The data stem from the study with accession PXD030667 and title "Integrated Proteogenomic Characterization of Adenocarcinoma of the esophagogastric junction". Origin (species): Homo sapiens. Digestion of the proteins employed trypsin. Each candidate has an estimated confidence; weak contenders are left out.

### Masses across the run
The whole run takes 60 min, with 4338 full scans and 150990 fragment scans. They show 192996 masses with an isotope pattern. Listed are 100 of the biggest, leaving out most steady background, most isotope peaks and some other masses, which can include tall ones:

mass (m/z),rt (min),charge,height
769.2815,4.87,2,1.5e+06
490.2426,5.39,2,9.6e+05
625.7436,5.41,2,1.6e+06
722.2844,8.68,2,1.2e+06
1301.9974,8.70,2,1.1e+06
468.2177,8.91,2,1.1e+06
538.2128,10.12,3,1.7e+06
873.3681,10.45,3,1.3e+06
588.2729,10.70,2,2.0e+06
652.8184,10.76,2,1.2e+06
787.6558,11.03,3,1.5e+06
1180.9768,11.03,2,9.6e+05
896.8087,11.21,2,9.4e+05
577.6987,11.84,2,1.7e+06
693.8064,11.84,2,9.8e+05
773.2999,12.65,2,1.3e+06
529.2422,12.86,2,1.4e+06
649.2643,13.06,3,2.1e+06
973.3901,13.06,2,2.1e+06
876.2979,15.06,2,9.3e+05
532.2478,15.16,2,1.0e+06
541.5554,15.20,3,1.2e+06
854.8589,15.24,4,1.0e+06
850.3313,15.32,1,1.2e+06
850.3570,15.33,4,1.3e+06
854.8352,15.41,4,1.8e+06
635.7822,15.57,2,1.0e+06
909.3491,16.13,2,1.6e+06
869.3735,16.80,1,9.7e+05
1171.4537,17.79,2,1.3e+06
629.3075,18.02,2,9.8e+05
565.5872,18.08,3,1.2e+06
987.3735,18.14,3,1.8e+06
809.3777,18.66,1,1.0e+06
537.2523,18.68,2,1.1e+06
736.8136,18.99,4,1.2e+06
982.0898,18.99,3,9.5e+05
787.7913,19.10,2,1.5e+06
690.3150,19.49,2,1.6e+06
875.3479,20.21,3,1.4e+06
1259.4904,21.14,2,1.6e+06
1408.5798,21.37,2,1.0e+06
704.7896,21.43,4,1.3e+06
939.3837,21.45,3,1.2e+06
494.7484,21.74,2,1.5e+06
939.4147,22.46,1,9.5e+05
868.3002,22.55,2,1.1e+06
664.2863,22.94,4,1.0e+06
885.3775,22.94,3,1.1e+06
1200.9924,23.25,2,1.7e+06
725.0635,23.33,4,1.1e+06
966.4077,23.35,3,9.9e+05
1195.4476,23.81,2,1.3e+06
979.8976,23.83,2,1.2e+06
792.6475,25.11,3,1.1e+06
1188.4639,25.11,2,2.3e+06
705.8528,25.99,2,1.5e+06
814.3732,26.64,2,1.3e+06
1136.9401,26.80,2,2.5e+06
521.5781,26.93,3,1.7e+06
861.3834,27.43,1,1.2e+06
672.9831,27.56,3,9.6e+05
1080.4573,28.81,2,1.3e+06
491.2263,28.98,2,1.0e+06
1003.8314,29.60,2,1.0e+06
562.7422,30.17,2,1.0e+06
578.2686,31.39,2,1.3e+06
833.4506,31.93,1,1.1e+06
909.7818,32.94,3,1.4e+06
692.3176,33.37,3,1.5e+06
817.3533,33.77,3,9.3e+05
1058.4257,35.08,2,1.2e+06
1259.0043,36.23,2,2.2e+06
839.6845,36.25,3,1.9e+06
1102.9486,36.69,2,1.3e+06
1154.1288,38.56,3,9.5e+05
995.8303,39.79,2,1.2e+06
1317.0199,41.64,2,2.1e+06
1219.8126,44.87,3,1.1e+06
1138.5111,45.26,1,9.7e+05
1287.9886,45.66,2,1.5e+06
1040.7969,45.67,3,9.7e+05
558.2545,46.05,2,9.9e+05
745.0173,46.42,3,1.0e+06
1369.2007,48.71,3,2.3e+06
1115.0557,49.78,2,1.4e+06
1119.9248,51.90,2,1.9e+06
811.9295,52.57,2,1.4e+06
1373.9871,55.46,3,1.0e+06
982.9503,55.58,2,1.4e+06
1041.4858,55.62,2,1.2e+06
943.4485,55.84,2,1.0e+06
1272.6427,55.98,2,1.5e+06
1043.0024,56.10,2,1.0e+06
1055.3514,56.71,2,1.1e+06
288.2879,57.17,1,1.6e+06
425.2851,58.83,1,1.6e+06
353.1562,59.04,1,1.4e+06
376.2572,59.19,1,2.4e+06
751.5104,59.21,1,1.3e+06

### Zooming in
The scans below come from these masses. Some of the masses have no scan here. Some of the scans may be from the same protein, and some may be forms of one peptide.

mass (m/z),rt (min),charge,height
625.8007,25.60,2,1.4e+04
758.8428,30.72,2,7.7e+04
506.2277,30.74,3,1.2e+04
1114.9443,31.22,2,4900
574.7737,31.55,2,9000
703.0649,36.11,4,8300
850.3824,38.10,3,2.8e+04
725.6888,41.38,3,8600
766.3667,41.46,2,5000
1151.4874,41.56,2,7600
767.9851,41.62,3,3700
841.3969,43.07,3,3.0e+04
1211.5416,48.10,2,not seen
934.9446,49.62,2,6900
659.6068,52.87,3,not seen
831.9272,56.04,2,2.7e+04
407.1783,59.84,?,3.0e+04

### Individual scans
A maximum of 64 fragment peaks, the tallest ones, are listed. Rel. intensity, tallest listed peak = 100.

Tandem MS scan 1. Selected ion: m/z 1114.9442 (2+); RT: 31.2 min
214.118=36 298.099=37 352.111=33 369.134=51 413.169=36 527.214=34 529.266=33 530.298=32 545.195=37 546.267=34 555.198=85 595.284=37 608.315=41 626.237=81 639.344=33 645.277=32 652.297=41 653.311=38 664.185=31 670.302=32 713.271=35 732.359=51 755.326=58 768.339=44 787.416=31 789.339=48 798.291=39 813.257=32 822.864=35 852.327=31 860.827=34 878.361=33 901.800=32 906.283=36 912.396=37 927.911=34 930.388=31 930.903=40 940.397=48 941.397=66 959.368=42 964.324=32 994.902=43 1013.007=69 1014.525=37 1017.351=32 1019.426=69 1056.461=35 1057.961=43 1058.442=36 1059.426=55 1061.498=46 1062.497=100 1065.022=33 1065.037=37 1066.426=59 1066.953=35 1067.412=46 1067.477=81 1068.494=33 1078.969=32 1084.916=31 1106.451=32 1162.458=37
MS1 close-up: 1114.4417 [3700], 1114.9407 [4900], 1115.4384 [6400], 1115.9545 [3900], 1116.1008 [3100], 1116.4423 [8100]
Fragment assignments:
b3-17	352.11
b3	369.13
b5	555.20
b6	626.24
b7	713.27
y7	755.33
y20^2+	1059.43
Possible identities:
* [Gln->pyro-Glu]-QQEGEASSQDMTAQVTS[Phospho]PSGK: 0.70
* [Gln->pyro-Glu]-QQEGEASSQDMTAQVTSPS[Phospho]GK: 0.10
Positional isomers that this scan does not fully resolve.
From: Filamin-C (FLNC, Q14315)

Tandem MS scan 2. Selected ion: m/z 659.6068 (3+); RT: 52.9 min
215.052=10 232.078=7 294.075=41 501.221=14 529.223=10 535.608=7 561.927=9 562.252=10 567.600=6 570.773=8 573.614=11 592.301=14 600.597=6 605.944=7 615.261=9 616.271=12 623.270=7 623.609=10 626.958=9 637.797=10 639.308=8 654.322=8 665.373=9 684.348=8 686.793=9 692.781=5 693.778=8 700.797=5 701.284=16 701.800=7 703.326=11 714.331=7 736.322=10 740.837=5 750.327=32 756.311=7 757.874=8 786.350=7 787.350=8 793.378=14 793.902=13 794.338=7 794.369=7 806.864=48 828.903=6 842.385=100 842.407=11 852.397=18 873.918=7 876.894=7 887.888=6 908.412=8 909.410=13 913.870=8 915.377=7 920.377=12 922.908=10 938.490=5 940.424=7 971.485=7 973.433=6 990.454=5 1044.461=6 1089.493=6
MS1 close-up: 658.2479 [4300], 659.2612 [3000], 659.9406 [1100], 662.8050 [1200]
Fragment assignments:
y2	294.08
b11-18^2+	623.27
p-98^3+	626.96
internal PFHVLA	665.37
b12^2+	700.80
y6	714.33
b13^2+	750.33
b14-98^2+	757.87
b14^2+	806.86
b15^2+	842.39
b8	852.40
y16^2+	915.38
y8-18	940.42
Possible identities:
* FGGEHIPNS[Phospho]PFHVLAC[Carbamidomethyl]D: 0.65
From: Filamin-C (FLNC, Q14315), if the peptide is right

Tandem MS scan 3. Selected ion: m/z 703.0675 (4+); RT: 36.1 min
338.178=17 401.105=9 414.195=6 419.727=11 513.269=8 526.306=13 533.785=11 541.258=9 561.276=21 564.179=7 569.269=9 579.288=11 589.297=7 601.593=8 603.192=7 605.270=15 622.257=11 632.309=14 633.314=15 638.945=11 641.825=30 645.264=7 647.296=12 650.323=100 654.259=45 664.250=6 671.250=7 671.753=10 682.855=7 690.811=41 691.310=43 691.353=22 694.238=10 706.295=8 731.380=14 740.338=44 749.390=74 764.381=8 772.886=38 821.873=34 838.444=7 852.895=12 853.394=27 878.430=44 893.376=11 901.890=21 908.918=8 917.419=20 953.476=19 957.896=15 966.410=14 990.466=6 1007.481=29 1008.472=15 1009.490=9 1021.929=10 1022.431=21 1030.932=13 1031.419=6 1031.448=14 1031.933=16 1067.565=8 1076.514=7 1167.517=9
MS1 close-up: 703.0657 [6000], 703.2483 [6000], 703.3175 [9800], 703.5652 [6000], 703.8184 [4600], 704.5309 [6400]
Fragment assignments:
b3	338.18
y7-98^2+	419.73
y4	526.31
y9-98^2+	533.79
internal PSGAVE	541.26
b6-18	561.28
b6	579.29
y14^3+	601.59
b7-18	632.31
y11-98^2+	641.83
y10^2+	647.30
b7	650.32
y11^2+	690.81
y11^2+ isotope	691.31
y12-98^2+	691.35
b8-18	731.38
y12^2+	740.34
b8	749.39
y13-98^2+	772.89
y13^2+	821.87
y7-98	838.44
y14-98^2+	852.90
b9	878.43
y14-17^2+	893.38
y14^2+	901.89
y15-98^2+	917.42
y8-98	953.48
y15-17^2+	957.90
y15^2+	966.41
b10	1007.48
y16-18^2+	1021.93
y16-17^2+	1022.43
y16^2+	1030.93
b11	1167.52
Possible identities:
* VHTPSGAVEEC[Carbamidomethyl]YVSELDS[Phospho]DKHTIR: 0.98
From: Filamin-C (FLNC, Q14315)

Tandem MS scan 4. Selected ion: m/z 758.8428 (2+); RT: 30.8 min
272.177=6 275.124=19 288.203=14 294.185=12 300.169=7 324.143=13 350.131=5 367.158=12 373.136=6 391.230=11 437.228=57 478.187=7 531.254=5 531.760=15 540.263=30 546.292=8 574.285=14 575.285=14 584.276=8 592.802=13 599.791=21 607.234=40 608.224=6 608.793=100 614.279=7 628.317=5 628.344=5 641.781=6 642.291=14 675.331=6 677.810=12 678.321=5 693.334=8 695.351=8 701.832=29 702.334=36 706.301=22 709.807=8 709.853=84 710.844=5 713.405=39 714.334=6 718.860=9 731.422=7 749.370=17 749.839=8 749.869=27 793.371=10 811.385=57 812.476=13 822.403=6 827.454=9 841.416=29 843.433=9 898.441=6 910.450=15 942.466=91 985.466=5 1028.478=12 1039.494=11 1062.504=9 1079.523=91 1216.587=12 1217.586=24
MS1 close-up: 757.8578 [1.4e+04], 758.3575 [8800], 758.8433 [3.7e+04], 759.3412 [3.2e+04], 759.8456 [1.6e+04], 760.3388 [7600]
Fragment assignments:
y2	294.19
b3	350.13
internal DQE	373.14
y3	391.23
b4	478.19
y9-18^2+	575.29
y9^2+	584.28
y10-98^2+	592.80
b5	607.23
y11-98^2+	628.32
b6	706.30
p-98^2+	709.85
y6-98	713.41
y5	714.33
p-18^2+	749.84
y6-18	793.37
y6	811.39
y7-98	812.48
y7	910.45
b9-98	1028.48
y8	1039.49
Possible identities:
* YADQEVPRS[Phospho]PFK: 0.99
From: Filamin-C (FLNC, Q14315)

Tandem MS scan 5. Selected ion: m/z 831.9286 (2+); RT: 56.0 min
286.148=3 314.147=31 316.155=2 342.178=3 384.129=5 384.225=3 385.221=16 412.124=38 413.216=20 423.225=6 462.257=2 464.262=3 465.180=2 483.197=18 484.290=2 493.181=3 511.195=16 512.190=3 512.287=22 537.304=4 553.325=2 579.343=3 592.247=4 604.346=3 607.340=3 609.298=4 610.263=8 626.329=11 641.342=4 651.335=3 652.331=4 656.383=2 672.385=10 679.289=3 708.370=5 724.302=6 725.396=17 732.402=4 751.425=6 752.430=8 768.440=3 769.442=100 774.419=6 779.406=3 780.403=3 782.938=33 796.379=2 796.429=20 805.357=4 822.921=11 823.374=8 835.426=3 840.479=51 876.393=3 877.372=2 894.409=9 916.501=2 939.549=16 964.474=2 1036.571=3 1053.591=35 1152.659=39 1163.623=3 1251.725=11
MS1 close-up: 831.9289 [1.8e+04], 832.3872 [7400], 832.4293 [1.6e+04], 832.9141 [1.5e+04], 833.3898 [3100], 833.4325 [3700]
Fragment assignments:
b3-98	314.15
a3	384.13
internal VNVA	384.23
y7^2+	385.22
b3	412.12
b4-98	413.22
internal PPLD	423.23
y4	462.26
a4	483.20
b4-18	493.18
b4	511.20
b5-98	512.29
b5-18	592.25
b5	610.26
b6-98	626.33
y6	672.39
b6	724.30
b7-98	725.40
y7-18	751.43
y7	769.44
p-98^2+	782.94
b8-98	796.43
b7-18	805.36
p-18^2+	822.92
b7	823.37
y8	840.48
b8-18	876.39
b8-17	877.37
b8	894.41
y9	939.55
y10-17	1036.57
y10	1053.59
y11	1152.66
y12	1251.73
Possible identities:
* S[Phospho]PFVVNVAPPLDLSK: 0.99
From: Filamin-C (FLNC, Q14315)

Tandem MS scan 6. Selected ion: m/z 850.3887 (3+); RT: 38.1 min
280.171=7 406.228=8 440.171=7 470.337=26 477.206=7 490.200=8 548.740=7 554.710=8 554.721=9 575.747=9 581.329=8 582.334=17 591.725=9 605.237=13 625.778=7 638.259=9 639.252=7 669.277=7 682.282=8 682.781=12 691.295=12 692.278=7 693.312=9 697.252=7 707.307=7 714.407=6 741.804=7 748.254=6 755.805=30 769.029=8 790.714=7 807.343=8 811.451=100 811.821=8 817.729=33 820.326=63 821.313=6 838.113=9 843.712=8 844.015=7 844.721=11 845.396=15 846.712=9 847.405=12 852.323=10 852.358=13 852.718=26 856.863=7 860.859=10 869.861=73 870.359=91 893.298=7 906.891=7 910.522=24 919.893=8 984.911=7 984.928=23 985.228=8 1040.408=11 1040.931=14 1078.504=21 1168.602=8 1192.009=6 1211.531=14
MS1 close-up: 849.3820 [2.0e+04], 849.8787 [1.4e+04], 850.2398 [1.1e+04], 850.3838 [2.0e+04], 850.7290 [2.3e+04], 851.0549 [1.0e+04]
Fragment assignments:
y7^2+	406.23
y4	470.34
b9^2+	490.20
b10^2+	554.72
b11^2+	605.24
b13-18^2+	682.28
b13-17^2+	682.78
b13^2+	691.30
y6	714.41
b14^2+	755.81
y7	811.45
b15-17^2+	811.82
p-98^3+	817.73
b15^2+	820.33
p-17^3+	844.72
b16-18^2+	860.86
b16^2+	869.86
b16^2+ isotope	870.36
y8	910.52
b19^2+	1040.41
y10	1168.60
Possible identities:
* KVS[Phospho]GDSSHTETTAEEVPEDPLLK: 0.30
* KVSGDS[Phospho]SHTETTAEEVPEDPLLK: 0.25
* KVSGDSS[Phospho]HTETTAEEVPEDPLLK: 0.25
* KVSGDSSHT[Phospho]ETTAEEVPEDPLLK: 0.05
Positional isomers that this scan does not fully resolve.
From: BCL-6 corepressor (BCOR, Q6W2J9)

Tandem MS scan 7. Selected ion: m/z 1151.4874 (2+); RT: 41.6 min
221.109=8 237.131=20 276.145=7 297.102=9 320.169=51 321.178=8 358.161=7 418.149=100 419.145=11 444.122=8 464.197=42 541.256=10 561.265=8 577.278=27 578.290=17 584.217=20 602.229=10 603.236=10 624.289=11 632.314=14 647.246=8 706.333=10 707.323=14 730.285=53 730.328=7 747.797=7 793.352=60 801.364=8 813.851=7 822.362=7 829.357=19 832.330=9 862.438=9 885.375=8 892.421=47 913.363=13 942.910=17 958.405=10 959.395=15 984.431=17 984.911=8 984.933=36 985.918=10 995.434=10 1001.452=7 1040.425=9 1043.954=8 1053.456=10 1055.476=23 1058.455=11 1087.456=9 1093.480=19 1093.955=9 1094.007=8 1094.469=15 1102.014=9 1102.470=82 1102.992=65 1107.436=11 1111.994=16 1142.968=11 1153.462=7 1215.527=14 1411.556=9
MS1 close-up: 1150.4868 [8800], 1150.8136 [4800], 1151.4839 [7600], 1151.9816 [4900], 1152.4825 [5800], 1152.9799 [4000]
Fragment assignments:
b2	237.13
b3-98	320.17
internal VEE	358.16
b3	418.15
y4	464.20
internal PSGAVE	541.26
y5	577.28
b5-18	584.22
b5	602.23
b7-98	632.31
y6	706.33
b7	730.29
y7	793.35
a8	801.36
y14-17^2+	813.85
y14^2+	822.36
b8	829.36
y16-18^2+	885.38
y8	892.42
y17^2+	942.91
b9	958.41
y18-98^2+	984.43
y18-98^2+ isotope	984.93
y9	1055.48
b10	1087.46
p-17^2+	1142.97
y10	1215.53
Possible identities:
* VHT[Phospho]PSGAVEEC[Carbamidomethyl]YVSELDSDK: 0.99
From: Filamin-C (FLNC, Q14315)

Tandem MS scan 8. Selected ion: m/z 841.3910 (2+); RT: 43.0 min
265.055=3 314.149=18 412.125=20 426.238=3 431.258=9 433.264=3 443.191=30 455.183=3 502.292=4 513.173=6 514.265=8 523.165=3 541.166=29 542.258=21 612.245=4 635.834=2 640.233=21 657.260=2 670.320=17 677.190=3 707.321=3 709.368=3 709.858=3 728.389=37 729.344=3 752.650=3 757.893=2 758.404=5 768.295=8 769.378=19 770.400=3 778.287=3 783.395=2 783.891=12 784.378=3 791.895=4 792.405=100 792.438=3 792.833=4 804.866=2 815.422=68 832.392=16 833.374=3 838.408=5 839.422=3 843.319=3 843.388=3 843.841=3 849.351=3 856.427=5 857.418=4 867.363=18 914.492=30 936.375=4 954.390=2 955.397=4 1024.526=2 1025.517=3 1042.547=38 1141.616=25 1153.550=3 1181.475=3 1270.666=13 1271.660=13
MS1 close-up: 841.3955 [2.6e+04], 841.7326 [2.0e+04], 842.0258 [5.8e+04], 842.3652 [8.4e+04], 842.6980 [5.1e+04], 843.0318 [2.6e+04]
Fragment assignments:
b2	265.06
b3-98	314.15
b3	412.13
y4	431.26
b4-98	443.19
y5	502.29
a4	513.17
b4-18	523.17
b4	541.17
b5-98	542.26
a5	612.25
y12^2+	635.83
b5	640.23
b6-98	670.32
y13^2+	709.37
y7	728.39
y14^2+	757.89
b6	768.30
b7-98	769.38
p-98^2+	792.41
y8	815.42
p-18^2+	832.39
b7-18	849.35
b8-98	856.43
b7	867.36
y9	914.49
b8-18	936.38
b8	954.39
y10-18	1024.53
y10-17	1025.52
y10	1042.55
y11	1141.62
b11-98	1153.55
y12	1270.67
y12 isotope	1271.66
Possible identities:
* S[Phospho]PFEVQVSPEAGVQK: 0.99
From: Filamin-C (FLNC, Q14315)

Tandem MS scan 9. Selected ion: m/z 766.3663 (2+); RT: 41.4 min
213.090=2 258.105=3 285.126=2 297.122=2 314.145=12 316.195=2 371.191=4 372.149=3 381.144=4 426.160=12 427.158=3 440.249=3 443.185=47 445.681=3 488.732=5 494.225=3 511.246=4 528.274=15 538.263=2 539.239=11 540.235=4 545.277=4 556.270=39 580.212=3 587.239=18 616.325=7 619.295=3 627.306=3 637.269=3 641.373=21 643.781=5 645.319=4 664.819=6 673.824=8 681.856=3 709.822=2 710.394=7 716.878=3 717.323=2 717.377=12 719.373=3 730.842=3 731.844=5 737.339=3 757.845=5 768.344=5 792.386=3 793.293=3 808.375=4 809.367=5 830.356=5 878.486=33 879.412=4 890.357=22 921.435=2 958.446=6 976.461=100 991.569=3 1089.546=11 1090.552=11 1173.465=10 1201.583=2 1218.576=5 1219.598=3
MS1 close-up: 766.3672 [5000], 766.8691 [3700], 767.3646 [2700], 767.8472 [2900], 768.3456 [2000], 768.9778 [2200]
Fragment assignments:
internal QE	258.11
b3-17	297.12
b3	314.15
internal QEI	371.19
internal NQE	372.15
b4-17	426.16
b4	443.19
y8^2+	488.73
a5	528.27
b5-18	538.26
b5-17	539.24
y9^2+	545.28
b5	556.27
internal PAS[Phospho]PF	580.21
y5	641.37
y11-18^2+	664.82
y11^2+	673.82
y12-98^2+	681.86
y6-98	710.39
p-98^2+	717.38
y12^2+	730.84
p-17^2+	757.85
y6	808.38
y8-98	878.49
y7	879.41
y8-18	958.45
y8	976.46
y9-98	991.57
y9	1089.55
y9 isotope	1090.55
y10	1218.58
Possible identities:
* ANQEIPAS[Phospho]PFHIK: 0.99
From: Filamin-C (FLNC, Q14315)

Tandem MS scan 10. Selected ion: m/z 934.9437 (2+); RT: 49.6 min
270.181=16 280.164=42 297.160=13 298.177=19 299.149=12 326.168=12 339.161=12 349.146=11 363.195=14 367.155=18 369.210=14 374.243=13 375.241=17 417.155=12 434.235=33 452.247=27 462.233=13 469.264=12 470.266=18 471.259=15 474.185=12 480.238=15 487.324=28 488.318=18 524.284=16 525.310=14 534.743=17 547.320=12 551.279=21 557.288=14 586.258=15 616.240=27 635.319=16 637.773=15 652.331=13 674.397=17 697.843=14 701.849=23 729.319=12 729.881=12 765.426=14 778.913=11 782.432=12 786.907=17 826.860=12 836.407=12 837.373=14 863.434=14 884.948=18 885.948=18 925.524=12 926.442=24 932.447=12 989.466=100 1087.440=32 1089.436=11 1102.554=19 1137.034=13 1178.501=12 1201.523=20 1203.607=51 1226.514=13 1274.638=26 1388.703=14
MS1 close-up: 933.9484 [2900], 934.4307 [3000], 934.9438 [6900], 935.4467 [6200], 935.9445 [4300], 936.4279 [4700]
Fragment assignments:
internal PSI-18	280.16
b3	297.16
internal PSI	298.18
b4-17	367.16
y3	374.24
b5-17	480.24
y4	487.32
b6-17	551.28
b7-17	652.33
b8-17	765.43
b8	782.43
y7	863.43
p-98^2+	885.95
p-17^2+	926.44
y8-98	932.45
y9-98	989.47
y9	1087.44
y10-98	1102.55
y11-98	1203.61
y12-98	1274.64
Possible identities:
* QAPSIATIGS[Phospho]TC[Carbamidomethyl]DLNLK: 0.90
* QAPSIATIGST[Phospho]C[Carbamidomethyl]DLNLK: 0.05
Positional isomers that this scan does not fully resolve.
From: Filamin-C (FLNC, Q14315)

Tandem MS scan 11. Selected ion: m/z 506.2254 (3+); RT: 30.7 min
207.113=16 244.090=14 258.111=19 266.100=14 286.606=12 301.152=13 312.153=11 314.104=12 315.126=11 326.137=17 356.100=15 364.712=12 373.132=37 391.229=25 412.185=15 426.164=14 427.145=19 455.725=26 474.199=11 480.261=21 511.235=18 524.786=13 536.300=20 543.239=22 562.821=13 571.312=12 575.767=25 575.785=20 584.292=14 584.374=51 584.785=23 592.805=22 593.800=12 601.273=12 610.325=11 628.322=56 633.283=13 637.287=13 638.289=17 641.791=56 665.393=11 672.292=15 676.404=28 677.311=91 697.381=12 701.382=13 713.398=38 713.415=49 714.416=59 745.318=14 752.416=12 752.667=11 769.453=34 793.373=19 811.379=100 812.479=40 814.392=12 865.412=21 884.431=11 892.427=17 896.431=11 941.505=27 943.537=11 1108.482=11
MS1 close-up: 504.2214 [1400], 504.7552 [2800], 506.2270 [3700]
Fragment assignments:
a2	207.11
internal DQ	244.09
internal ADQ	315.13
internal DQE	373.13
y3	391.23
y7^2+	455.73
y8-18^2+	511.24
y9-17^2+	575.77
y10-98^2+	592.81
y11-98^2+	628.32
y10-17^2+	633.28
y10^2+	641.79
y11^2+	677.31
y6-98	713.42
y6-18	793.37
y6	811.38
y7-98	812.48
y7-18	892.43
y8-98	941.51
Possible identities:
* YADQEVPRS[Phospho]PFK: 0.99
From: Filamin-C (FLNC, Q14315)

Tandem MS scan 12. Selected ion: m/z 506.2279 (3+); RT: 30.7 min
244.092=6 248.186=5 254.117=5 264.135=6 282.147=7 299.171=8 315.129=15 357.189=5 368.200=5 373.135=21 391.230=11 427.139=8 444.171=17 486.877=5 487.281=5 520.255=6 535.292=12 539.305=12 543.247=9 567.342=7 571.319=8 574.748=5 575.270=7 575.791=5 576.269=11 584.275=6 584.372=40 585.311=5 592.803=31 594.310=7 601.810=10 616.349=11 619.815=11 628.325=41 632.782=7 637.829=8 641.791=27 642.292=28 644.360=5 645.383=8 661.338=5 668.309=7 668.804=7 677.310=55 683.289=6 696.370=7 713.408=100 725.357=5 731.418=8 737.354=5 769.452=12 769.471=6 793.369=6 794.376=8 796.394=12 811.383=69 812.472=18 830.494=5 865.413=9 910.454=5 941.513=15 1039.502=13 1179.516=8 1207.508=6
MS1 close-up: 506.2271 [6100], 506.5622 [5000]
Same precursor as scan 11 and at about the same time. Shared peaks include scan 11's y3, y6, y10^2+ and y11^2+.
Fragment assignments:
internal DQ	244.09
internal ADQ	315.13
internal DQE	373.14
y3	391.23
internal ADQE	444.17
y8^2+	520.26
y9-98^2+	535.29
y9-18^2+	575.27
y9^2+	584.28
y10-98^2+	592.80
y5-98	616.35
y11-98^2+	628.33
y10-18^2+	632.78
y10^2+	641.79
y10^2+ isotope	642.29
y11-18^2+	668.31
y11-17^2+	668.80
y11^2+	677.31
y6-98	713.41
y6-18	793.37
y6	811.38
y7-98	812.47
y7	910.45
y8-98	941.51
y8	1039.50
Possible identities:
* YADQEVPRS[Phospho]PFK: 0.99
From: Filamin-C (FLNC, Q14315)

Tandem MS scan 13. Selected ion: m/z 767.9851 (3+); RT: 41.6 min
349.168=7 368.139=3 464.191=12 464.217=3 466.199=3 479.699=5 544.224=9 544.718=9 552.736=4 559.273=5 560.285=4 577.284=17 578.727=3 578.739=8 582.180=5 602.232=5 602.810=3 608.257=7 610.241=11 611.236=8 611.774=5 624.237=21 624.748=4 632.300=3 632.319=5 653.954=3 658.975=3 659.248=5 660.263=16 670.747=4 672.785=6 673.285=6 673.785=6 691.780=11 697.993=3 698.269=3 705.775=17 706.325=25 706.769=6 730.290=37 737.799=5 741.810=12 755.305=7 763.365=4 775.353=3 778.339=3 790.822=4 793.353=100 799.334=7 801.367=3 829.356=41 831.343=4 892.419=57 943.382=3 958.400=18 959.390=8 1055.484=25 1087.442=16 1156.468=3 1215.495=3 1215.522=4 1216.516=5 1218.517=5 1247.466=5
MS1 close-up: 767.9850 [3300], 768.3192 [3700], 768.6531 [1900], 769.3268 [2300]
The same neutral mass as scan 7, at another charge and at about the same time. Recurring here: scan 7's b10, y4, y5, y6, y7, y8, y9 and y10.
Fragment assignments:
y3	349.17
y4	464.19
b9^2+	479.70
b10^2+	544.22
y5-18	559.27
y5	577.28
internal EEC[Carbamidomethyl]Y	582.18
b5	602.23
y10^2+	608.26
b11^2+	624.24
b7-98	632.32
b6	659.25
y11^2+	672.79
y11^2+ isotope	673.29
y11^2+ 2nd isotope	673.79
b12^2+	705.78
y6	706.33
b7	730.29
b13^2+	755.31
y7-18	775.35
y13-17^2+	778.34
y7	793.35
a8	801.37
b8	829.36
y8	892.42
b9	958.40
y9	1055.48
b10	1087.44
y10	1215.52
y10 isotope	1216.52
b11	1247.47
Possible identities:
* VHT[Phospho]PSGAVEEC[Carbamidomethyl]YVSELDSDK: 0.85
* VHTPS[Phospho]GAVEEC[Carbamidomethyl]YVSELDSDK: 0.15
Positional isomers that this scan does not fully resolve.
From: Filamin-C (FLNC, Q14315)

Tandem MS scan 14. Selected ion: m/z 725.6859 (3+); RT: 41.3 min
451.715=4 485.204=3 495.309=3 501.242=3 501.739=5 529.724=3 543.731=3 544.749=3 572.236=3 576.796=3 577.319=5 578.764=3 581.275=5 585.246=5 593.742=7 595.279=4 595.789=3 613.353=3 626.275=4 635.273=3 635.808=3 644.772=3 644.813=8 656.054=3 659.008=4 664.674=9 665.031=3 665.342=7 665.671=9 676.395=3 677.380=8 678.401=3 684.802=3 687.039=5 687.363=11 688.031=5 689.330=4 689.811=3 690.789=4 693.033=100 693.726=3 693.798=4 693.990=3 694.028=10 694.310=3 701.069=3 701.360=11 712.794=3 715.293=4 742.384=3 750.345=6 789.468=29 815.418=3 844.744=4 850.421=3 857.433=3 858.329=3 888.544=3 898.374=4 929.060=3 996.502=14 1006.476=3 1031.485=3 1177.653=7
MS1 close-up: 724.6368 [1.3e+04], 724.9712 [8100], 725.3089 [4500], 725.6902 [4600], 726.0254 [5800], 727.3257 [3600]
Fragment assignments:
b10-98^2+	501.24
b11-98^2+	544.75
y5	577.32
b11^2+	593.74
b12-98^2+	595.28
b12-18^2+	635.27
b13-98^2+	644.81
y6	676.40
b13-18^2+	684.80
p-98^3+	693.03
b13^2+	693.80
b14-98^2+	701.36
b14^2+	750.35
y7	789.47
b16-98^2+	815.42
y8	888.54
y19^2+	1031.49
y11	1177.65
Possible identities:
* LSGGHS[Phospho]LHETSTVLVETVTK: 0.50
* LS[Phospho]GGHSLHETSTVLVETVTK: 0.25
* LSGGHSLHET[Phospho]STVLVETVTK: 0.10
Positional isomers that this scan does not fully resolve.
From: Filamin-C (FLNC, Q14315)

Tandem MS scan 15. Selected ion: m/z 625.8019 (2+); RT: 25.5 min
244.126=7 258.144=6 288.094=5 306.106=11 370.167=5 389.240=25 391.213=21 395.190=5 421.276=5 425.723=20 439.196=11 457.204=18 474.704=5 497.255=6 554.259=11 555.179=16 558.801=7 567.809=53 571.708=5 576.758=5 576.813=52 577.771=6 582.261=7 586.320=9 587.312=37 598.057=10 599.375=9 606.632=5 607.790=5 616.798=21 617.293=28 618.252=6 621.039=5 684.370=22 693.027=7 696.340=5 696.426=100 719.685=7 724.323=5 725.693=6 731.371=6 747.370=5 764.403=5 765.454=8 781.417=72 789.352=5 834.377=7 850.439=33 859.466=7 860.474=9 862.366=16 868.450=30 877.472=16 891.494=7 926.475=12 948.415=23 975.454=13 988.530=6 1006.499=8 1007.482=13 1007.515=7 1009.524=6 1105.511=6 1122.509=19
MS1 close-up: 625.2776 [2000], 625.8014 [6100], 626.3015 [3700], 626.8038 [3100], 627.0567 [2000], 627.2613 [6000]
Fragment assignments:
b2	244.13
y2-18	258.14
b4-18	370.17
y3	389.24
b5-98	457.20
b6-98	554.26
b5	555.18
p-98^2+	576.81
y5	599.38
p-18^2+	616.80
p-17^2+	617.29
y6	696.43
b8-98	764.40
y7-98	765.45
a8	834.38
b8	862.37
b9-98	877.47
b9	975.45
y9	1007.48
y10	1122.51
Possible identities:
* KDGSS[Phospho]PPLLEK: 0.75
* KDGS[Phospho]SPPLLEK: 0.20
Positional isomers that this scan does not fully resolve.
From: BCL-6 corepressor (BCOR, Q6W2J9)

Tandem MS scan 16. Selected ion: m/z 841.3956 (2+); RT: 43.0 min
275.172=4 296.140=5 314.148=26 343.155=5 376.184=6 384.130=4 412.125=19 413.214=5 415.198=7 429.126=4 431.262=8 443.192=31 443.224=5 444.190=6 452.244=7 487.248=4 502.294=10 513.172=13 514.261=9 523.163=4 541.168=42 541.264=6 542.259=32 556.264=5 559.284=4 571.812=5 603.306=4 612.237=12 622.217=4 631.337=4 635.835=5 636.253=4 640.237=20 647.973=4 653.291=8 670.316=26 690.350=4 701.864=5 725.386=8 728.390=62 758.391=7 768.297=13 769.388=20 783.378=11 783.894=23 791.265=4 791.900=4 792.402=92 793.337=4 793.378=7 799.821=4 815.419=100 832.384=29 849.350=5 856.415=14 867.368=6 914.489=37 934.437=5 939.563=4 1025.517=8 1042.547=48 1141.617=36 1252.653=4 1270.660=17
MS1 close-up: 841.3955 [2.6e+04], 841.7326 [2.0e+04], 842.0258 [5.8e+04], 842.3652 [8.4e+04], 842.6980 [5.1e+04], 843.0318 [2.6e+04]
The same precursor as scan 8 and at about the same time. The peaks in common include scan 8's y5, y7, y8, y9, y10, y11, y12 and y12^2+.
Fragment assignments:
y2	275.17
b3-98	314.15
internal FEV	376.18
a3	384.13
b3	412.13
y4	431.26
b4-98	443.19
y5	502.29
a4	513.17
b4-18	523.16
b4	541.17
b5-98	542.26
a5	612.24
b5-18	622.22
y6	631.34
y12^2+	635.84
b5	640.24
b6-98	670.32
y7	728.39
b6	768.30
b7-98	769.39
p-98^2+	792.40
y8	815.42
p-18^2+	832.38
b7-18	849.35
b8-98	856.42
b7	867.37
y9	914.49
y10-17	1025.52
y10	1042.55
y11	1141.62
y12-18	1252.65
y12	1270.66
Possible identities:
* S[Phospho]PFEVQVSPEAGVQK: 0.99
From: Filamin-C (FLNC, Q14315)

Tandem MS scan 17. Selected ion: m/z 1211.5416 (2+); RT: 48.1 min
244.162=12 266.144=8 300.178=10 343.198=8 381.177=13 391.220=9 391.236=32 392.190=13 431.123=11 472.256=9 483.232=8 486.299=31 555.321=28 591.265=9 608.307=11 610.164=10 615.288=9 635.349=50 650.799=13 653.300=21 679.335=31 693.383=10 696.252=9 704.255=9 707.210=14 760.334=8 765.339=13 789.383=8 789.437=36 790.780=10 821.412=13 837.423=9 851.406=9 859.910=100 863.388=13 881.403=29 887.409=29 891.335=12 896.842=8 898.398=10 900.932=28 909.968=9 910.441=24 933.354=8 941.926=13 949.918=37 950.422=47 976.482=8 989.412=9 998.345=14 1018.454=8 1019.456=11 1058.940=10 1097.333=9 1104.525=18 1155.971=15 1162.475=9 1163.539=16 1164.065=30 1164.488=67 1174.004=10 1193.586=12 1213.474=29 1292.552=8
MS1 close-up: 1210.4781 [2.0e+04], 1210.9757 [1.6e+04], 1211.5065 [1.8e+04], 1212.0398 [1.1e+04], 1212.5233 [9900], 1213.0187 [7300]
Fragment assignments:
internal PPAD	381.18
y4	486.30
y5-98	555.32
y5	653.30
b8	789.38
y7-98	789.44
y7	887.41
y17-98^2+	900.93
y17^2+	949.92
y17^2+ isotope	950.42
y8	1018.45
b20-18^2+	1058.94
y11-98	1193.59
Possible identities:
* [Gln->pyro-Glu]-QPVSEPPADQVASDMPHS[Phospho]PTLR: 0.90
From: BCL-6 corepressor (BCOR, Q6W2J9)

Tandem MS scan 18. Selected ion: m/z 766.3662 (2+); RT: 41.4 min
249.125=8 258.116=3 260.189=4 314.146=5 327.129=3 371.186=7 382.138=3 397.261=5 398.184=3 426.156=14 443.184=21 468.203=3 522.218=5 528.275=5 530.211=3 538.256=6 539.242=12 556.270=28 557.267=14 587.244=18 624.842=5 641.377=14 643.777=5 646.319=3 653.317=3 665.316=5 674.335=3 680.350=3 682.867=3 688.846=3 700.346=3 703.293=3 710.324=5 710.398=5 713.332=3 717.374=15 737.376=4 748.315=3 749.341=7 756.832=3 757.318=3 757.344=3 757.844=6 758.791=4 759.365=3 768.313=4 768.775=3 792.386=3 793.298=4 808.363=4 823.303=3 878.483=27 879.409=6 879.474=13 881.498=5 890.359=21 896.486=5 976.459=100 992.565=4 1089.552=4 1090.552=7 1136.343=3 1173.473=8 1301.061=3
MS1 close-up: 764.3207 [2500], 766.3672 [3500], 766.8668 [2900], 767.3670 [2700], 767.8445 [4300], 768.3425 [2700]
The same precursor as scan 9 and at about the same time. Recurring here: scan 9's b3, b4, b5, y5, y6, y7, y8 and y9.
Fragment assignments:
b3	314.15
y3	397.26
b4-17	426.16
b4	443.18
a5	528.28
b5-18	538.26
b5-17	539.24
b5	556.27
y11-98^2+	624.84
y5	641.38
b6	653.32
y11-17^2+	665.32
y6-98	710.40
p-98^2+	717.37
p-17^2+	757.84
y6	808.36
y8-98	878.48
y7	879.41
y8	976.46
y9	1089.55
Possible identities:
* ANQEIPAS[Phospho]PFHIK: 0.99
From: Filamin-C (FLNC, Q14315)

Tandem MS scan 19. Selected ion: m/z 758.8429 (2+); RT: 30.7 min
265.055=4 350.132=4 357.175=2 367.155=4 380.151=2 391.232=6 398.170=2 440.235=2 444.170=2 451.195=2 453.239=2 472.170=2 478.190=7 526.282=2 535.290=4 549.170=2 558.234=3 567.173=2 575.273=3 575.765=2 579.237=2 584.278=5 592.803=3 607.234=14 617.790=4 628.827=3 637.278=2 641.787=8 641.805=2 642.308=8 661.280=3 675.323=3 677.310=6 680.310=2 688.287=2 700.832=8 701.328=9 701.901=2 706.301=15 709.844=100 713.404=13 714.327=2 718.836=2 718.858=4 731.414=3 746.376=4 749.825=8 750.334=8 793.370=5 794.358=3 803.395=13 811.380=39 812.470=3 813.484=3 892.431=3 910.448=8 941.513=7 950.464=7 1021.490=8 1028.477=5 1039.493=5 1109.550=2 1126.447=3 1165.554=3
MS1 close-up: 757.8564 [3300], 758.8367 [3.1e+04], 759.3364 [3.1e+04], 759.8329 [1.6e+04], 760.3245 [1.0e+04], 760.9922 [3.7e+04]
The same precursor as scan 4 and at about the same time. Recurring here: that scan's b5, b6, y3, y5, y6, y7, y8 and y9^2+.
Fragment assignments:
internal S[Phospho]P	265.06
b3	350.13
internal QEV	357.18
y3	391.23
internal ADQE	444.17
b4	478.19
y9-98^2+	535.29
y4	558.23
y9-18^2+	575.27
y9-17^2+	575.77
a5	579.24
y9^2+	584.28
y10-98^2+	592.80
b5	607.23
y10^2+	641.79
y11^2+	677.31
b6-18	688.29
b6	706.30
p-98^2+	709.84
y6-98	713.40
y5	714.33
p-18^2+	749.83
p-17^2+	750.33
y6-18	793.37
y6-17	794.36
y6	811.38
y7-98	812.47
y7-18	892.43
y7	910.45
y8-98	941.51
y8-18	1021.49
b9-98	1028.48
y8	1039.49
b9	1126.45
Possible identities:
* YADQEVPRS[Phospho]PFK: 0.99
From: Filamin-C (FLNC, Q14315)

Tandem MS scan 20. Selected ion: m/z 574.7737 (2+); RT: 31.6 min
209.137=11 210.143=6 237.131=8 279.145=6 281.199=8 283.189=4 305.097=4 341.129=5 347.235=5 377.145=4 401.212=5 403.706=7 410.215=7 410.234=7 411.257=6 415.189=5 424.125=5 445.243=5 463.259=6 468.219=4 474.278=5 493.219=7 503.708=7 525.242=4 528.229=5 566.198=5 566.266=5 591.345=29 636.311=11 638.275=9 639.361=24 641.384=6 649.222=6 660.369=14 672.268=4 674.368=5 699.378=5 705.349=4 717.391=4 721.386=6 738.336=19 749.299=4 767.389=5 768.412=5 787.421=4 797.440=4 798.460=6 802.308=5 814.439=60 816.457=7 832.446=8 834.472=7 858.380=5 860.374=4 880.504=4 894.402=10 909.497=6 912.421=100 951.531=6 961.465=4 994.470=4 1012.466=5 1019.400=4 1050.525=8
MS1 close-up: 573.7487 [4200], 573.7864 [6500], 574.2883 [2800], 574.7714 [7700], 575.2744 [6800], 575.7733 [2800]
Fragment assignments:
a2	209.14
b2	237.13
b6-98^2+	279.15
y3	347.24
internal PFTV	445.24
internal PGS[Phospho]PF	566.20
p-17^2+	566.27
y5	591.35
y6-98	660.37
y7-98	717.39
y8-98	814.44
y8-18	894.40
y8	912.42
y9-17	994.47
Possible identities:
* HVPGS[Phospho]PFTVK: 0.99
From: Filamin-C (FLNC, Q14315) (or a close relative)

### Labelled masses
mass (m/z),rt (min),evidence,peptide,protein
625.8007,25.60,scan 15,KDGSS[Phospho]PPLLEK (site uncertain),BCOR
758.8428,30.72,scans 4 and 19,YADQEVPRS[Phospho]PFK,FLNC
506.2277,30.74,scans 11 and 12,YADQEVPRS[Phospho]PFK,FLNC
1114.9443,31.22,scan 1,[Gln->pyro-Glu]-QQEGEASSQDMTAQVTS[Phospho]PSGK (site uncertain),FLNC
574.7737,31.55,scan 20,HVPGS[Phospho]PFTVK,FLNC (or a close relative)
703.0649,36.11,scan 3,VHTPSGAVEEC[Carbamidomethyl]YVSELDS[Phospho]DKHTIR,FLNC
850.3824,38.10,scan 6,KVS[Phospho]GDSSHTETTAEEVPEDPLLK (site uncertain),BCOR
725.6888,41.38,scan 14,LSGGHS[Phospho]LHETSTVLVETVTK (site uncertain),FLNC
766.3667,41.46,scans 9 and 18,ANQEIPAS[Phospho]PFHIK,FLNC
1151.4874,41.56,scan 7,VHT[Phospho]PSGAVEEC[Carbamidomethyl]YVSELDSDK,FLNC
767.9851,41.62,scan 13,VHT[Phospho]PSGAVEEC[Carbamidomethyl]YVSELDSDK (site uncertain),FLNC
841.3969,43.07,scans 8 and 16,S[Phospho]PFEVQVSPEAGVQK,FLNC
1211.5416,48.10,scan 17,[Gln->pyro-Glu]-QPVSEPPADQVASDMPHS[Phospho]PTLR,BCOR
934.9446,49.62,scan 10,QAPSIATIGS[Phospho]TC[Carbamidomethyl]DLNLK (site uncertain),FLNC
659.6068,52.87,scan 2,FGGEHIPNS[Phospho]PFHVLAC[Carbamidomethyl]D (uncertain),"FLNC, if the peptide is right"
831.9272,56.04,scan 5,S[Phospho]PFVVNVAPPLDLSK,FLNC
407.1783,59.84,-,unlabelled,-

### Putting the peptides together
- Scans 1, 3, 4, 5, 7, 8, 9, 10, 11, 12, 13, 14, 16, 18, 19 and 20: 10 peptides of Filamin-C (FLNC, Q14315). These scans cover residues 559-573, 848-860, 954-968, 1519-1530, 2118-2127, 2143-2159, 2240-2260, 2444-2467 and 2597-2616 of its 2725 residues. 1 of the peptides could also come from a close relative. Scan 2 may belong here too.
- Scans 6, 15 and 17: 3 peptides of BCL-6 corepressor (BCOR, Q6W2J9). These scans cover residues 419-429, 1110-1131 and 1137-1159 of its 1755 residues.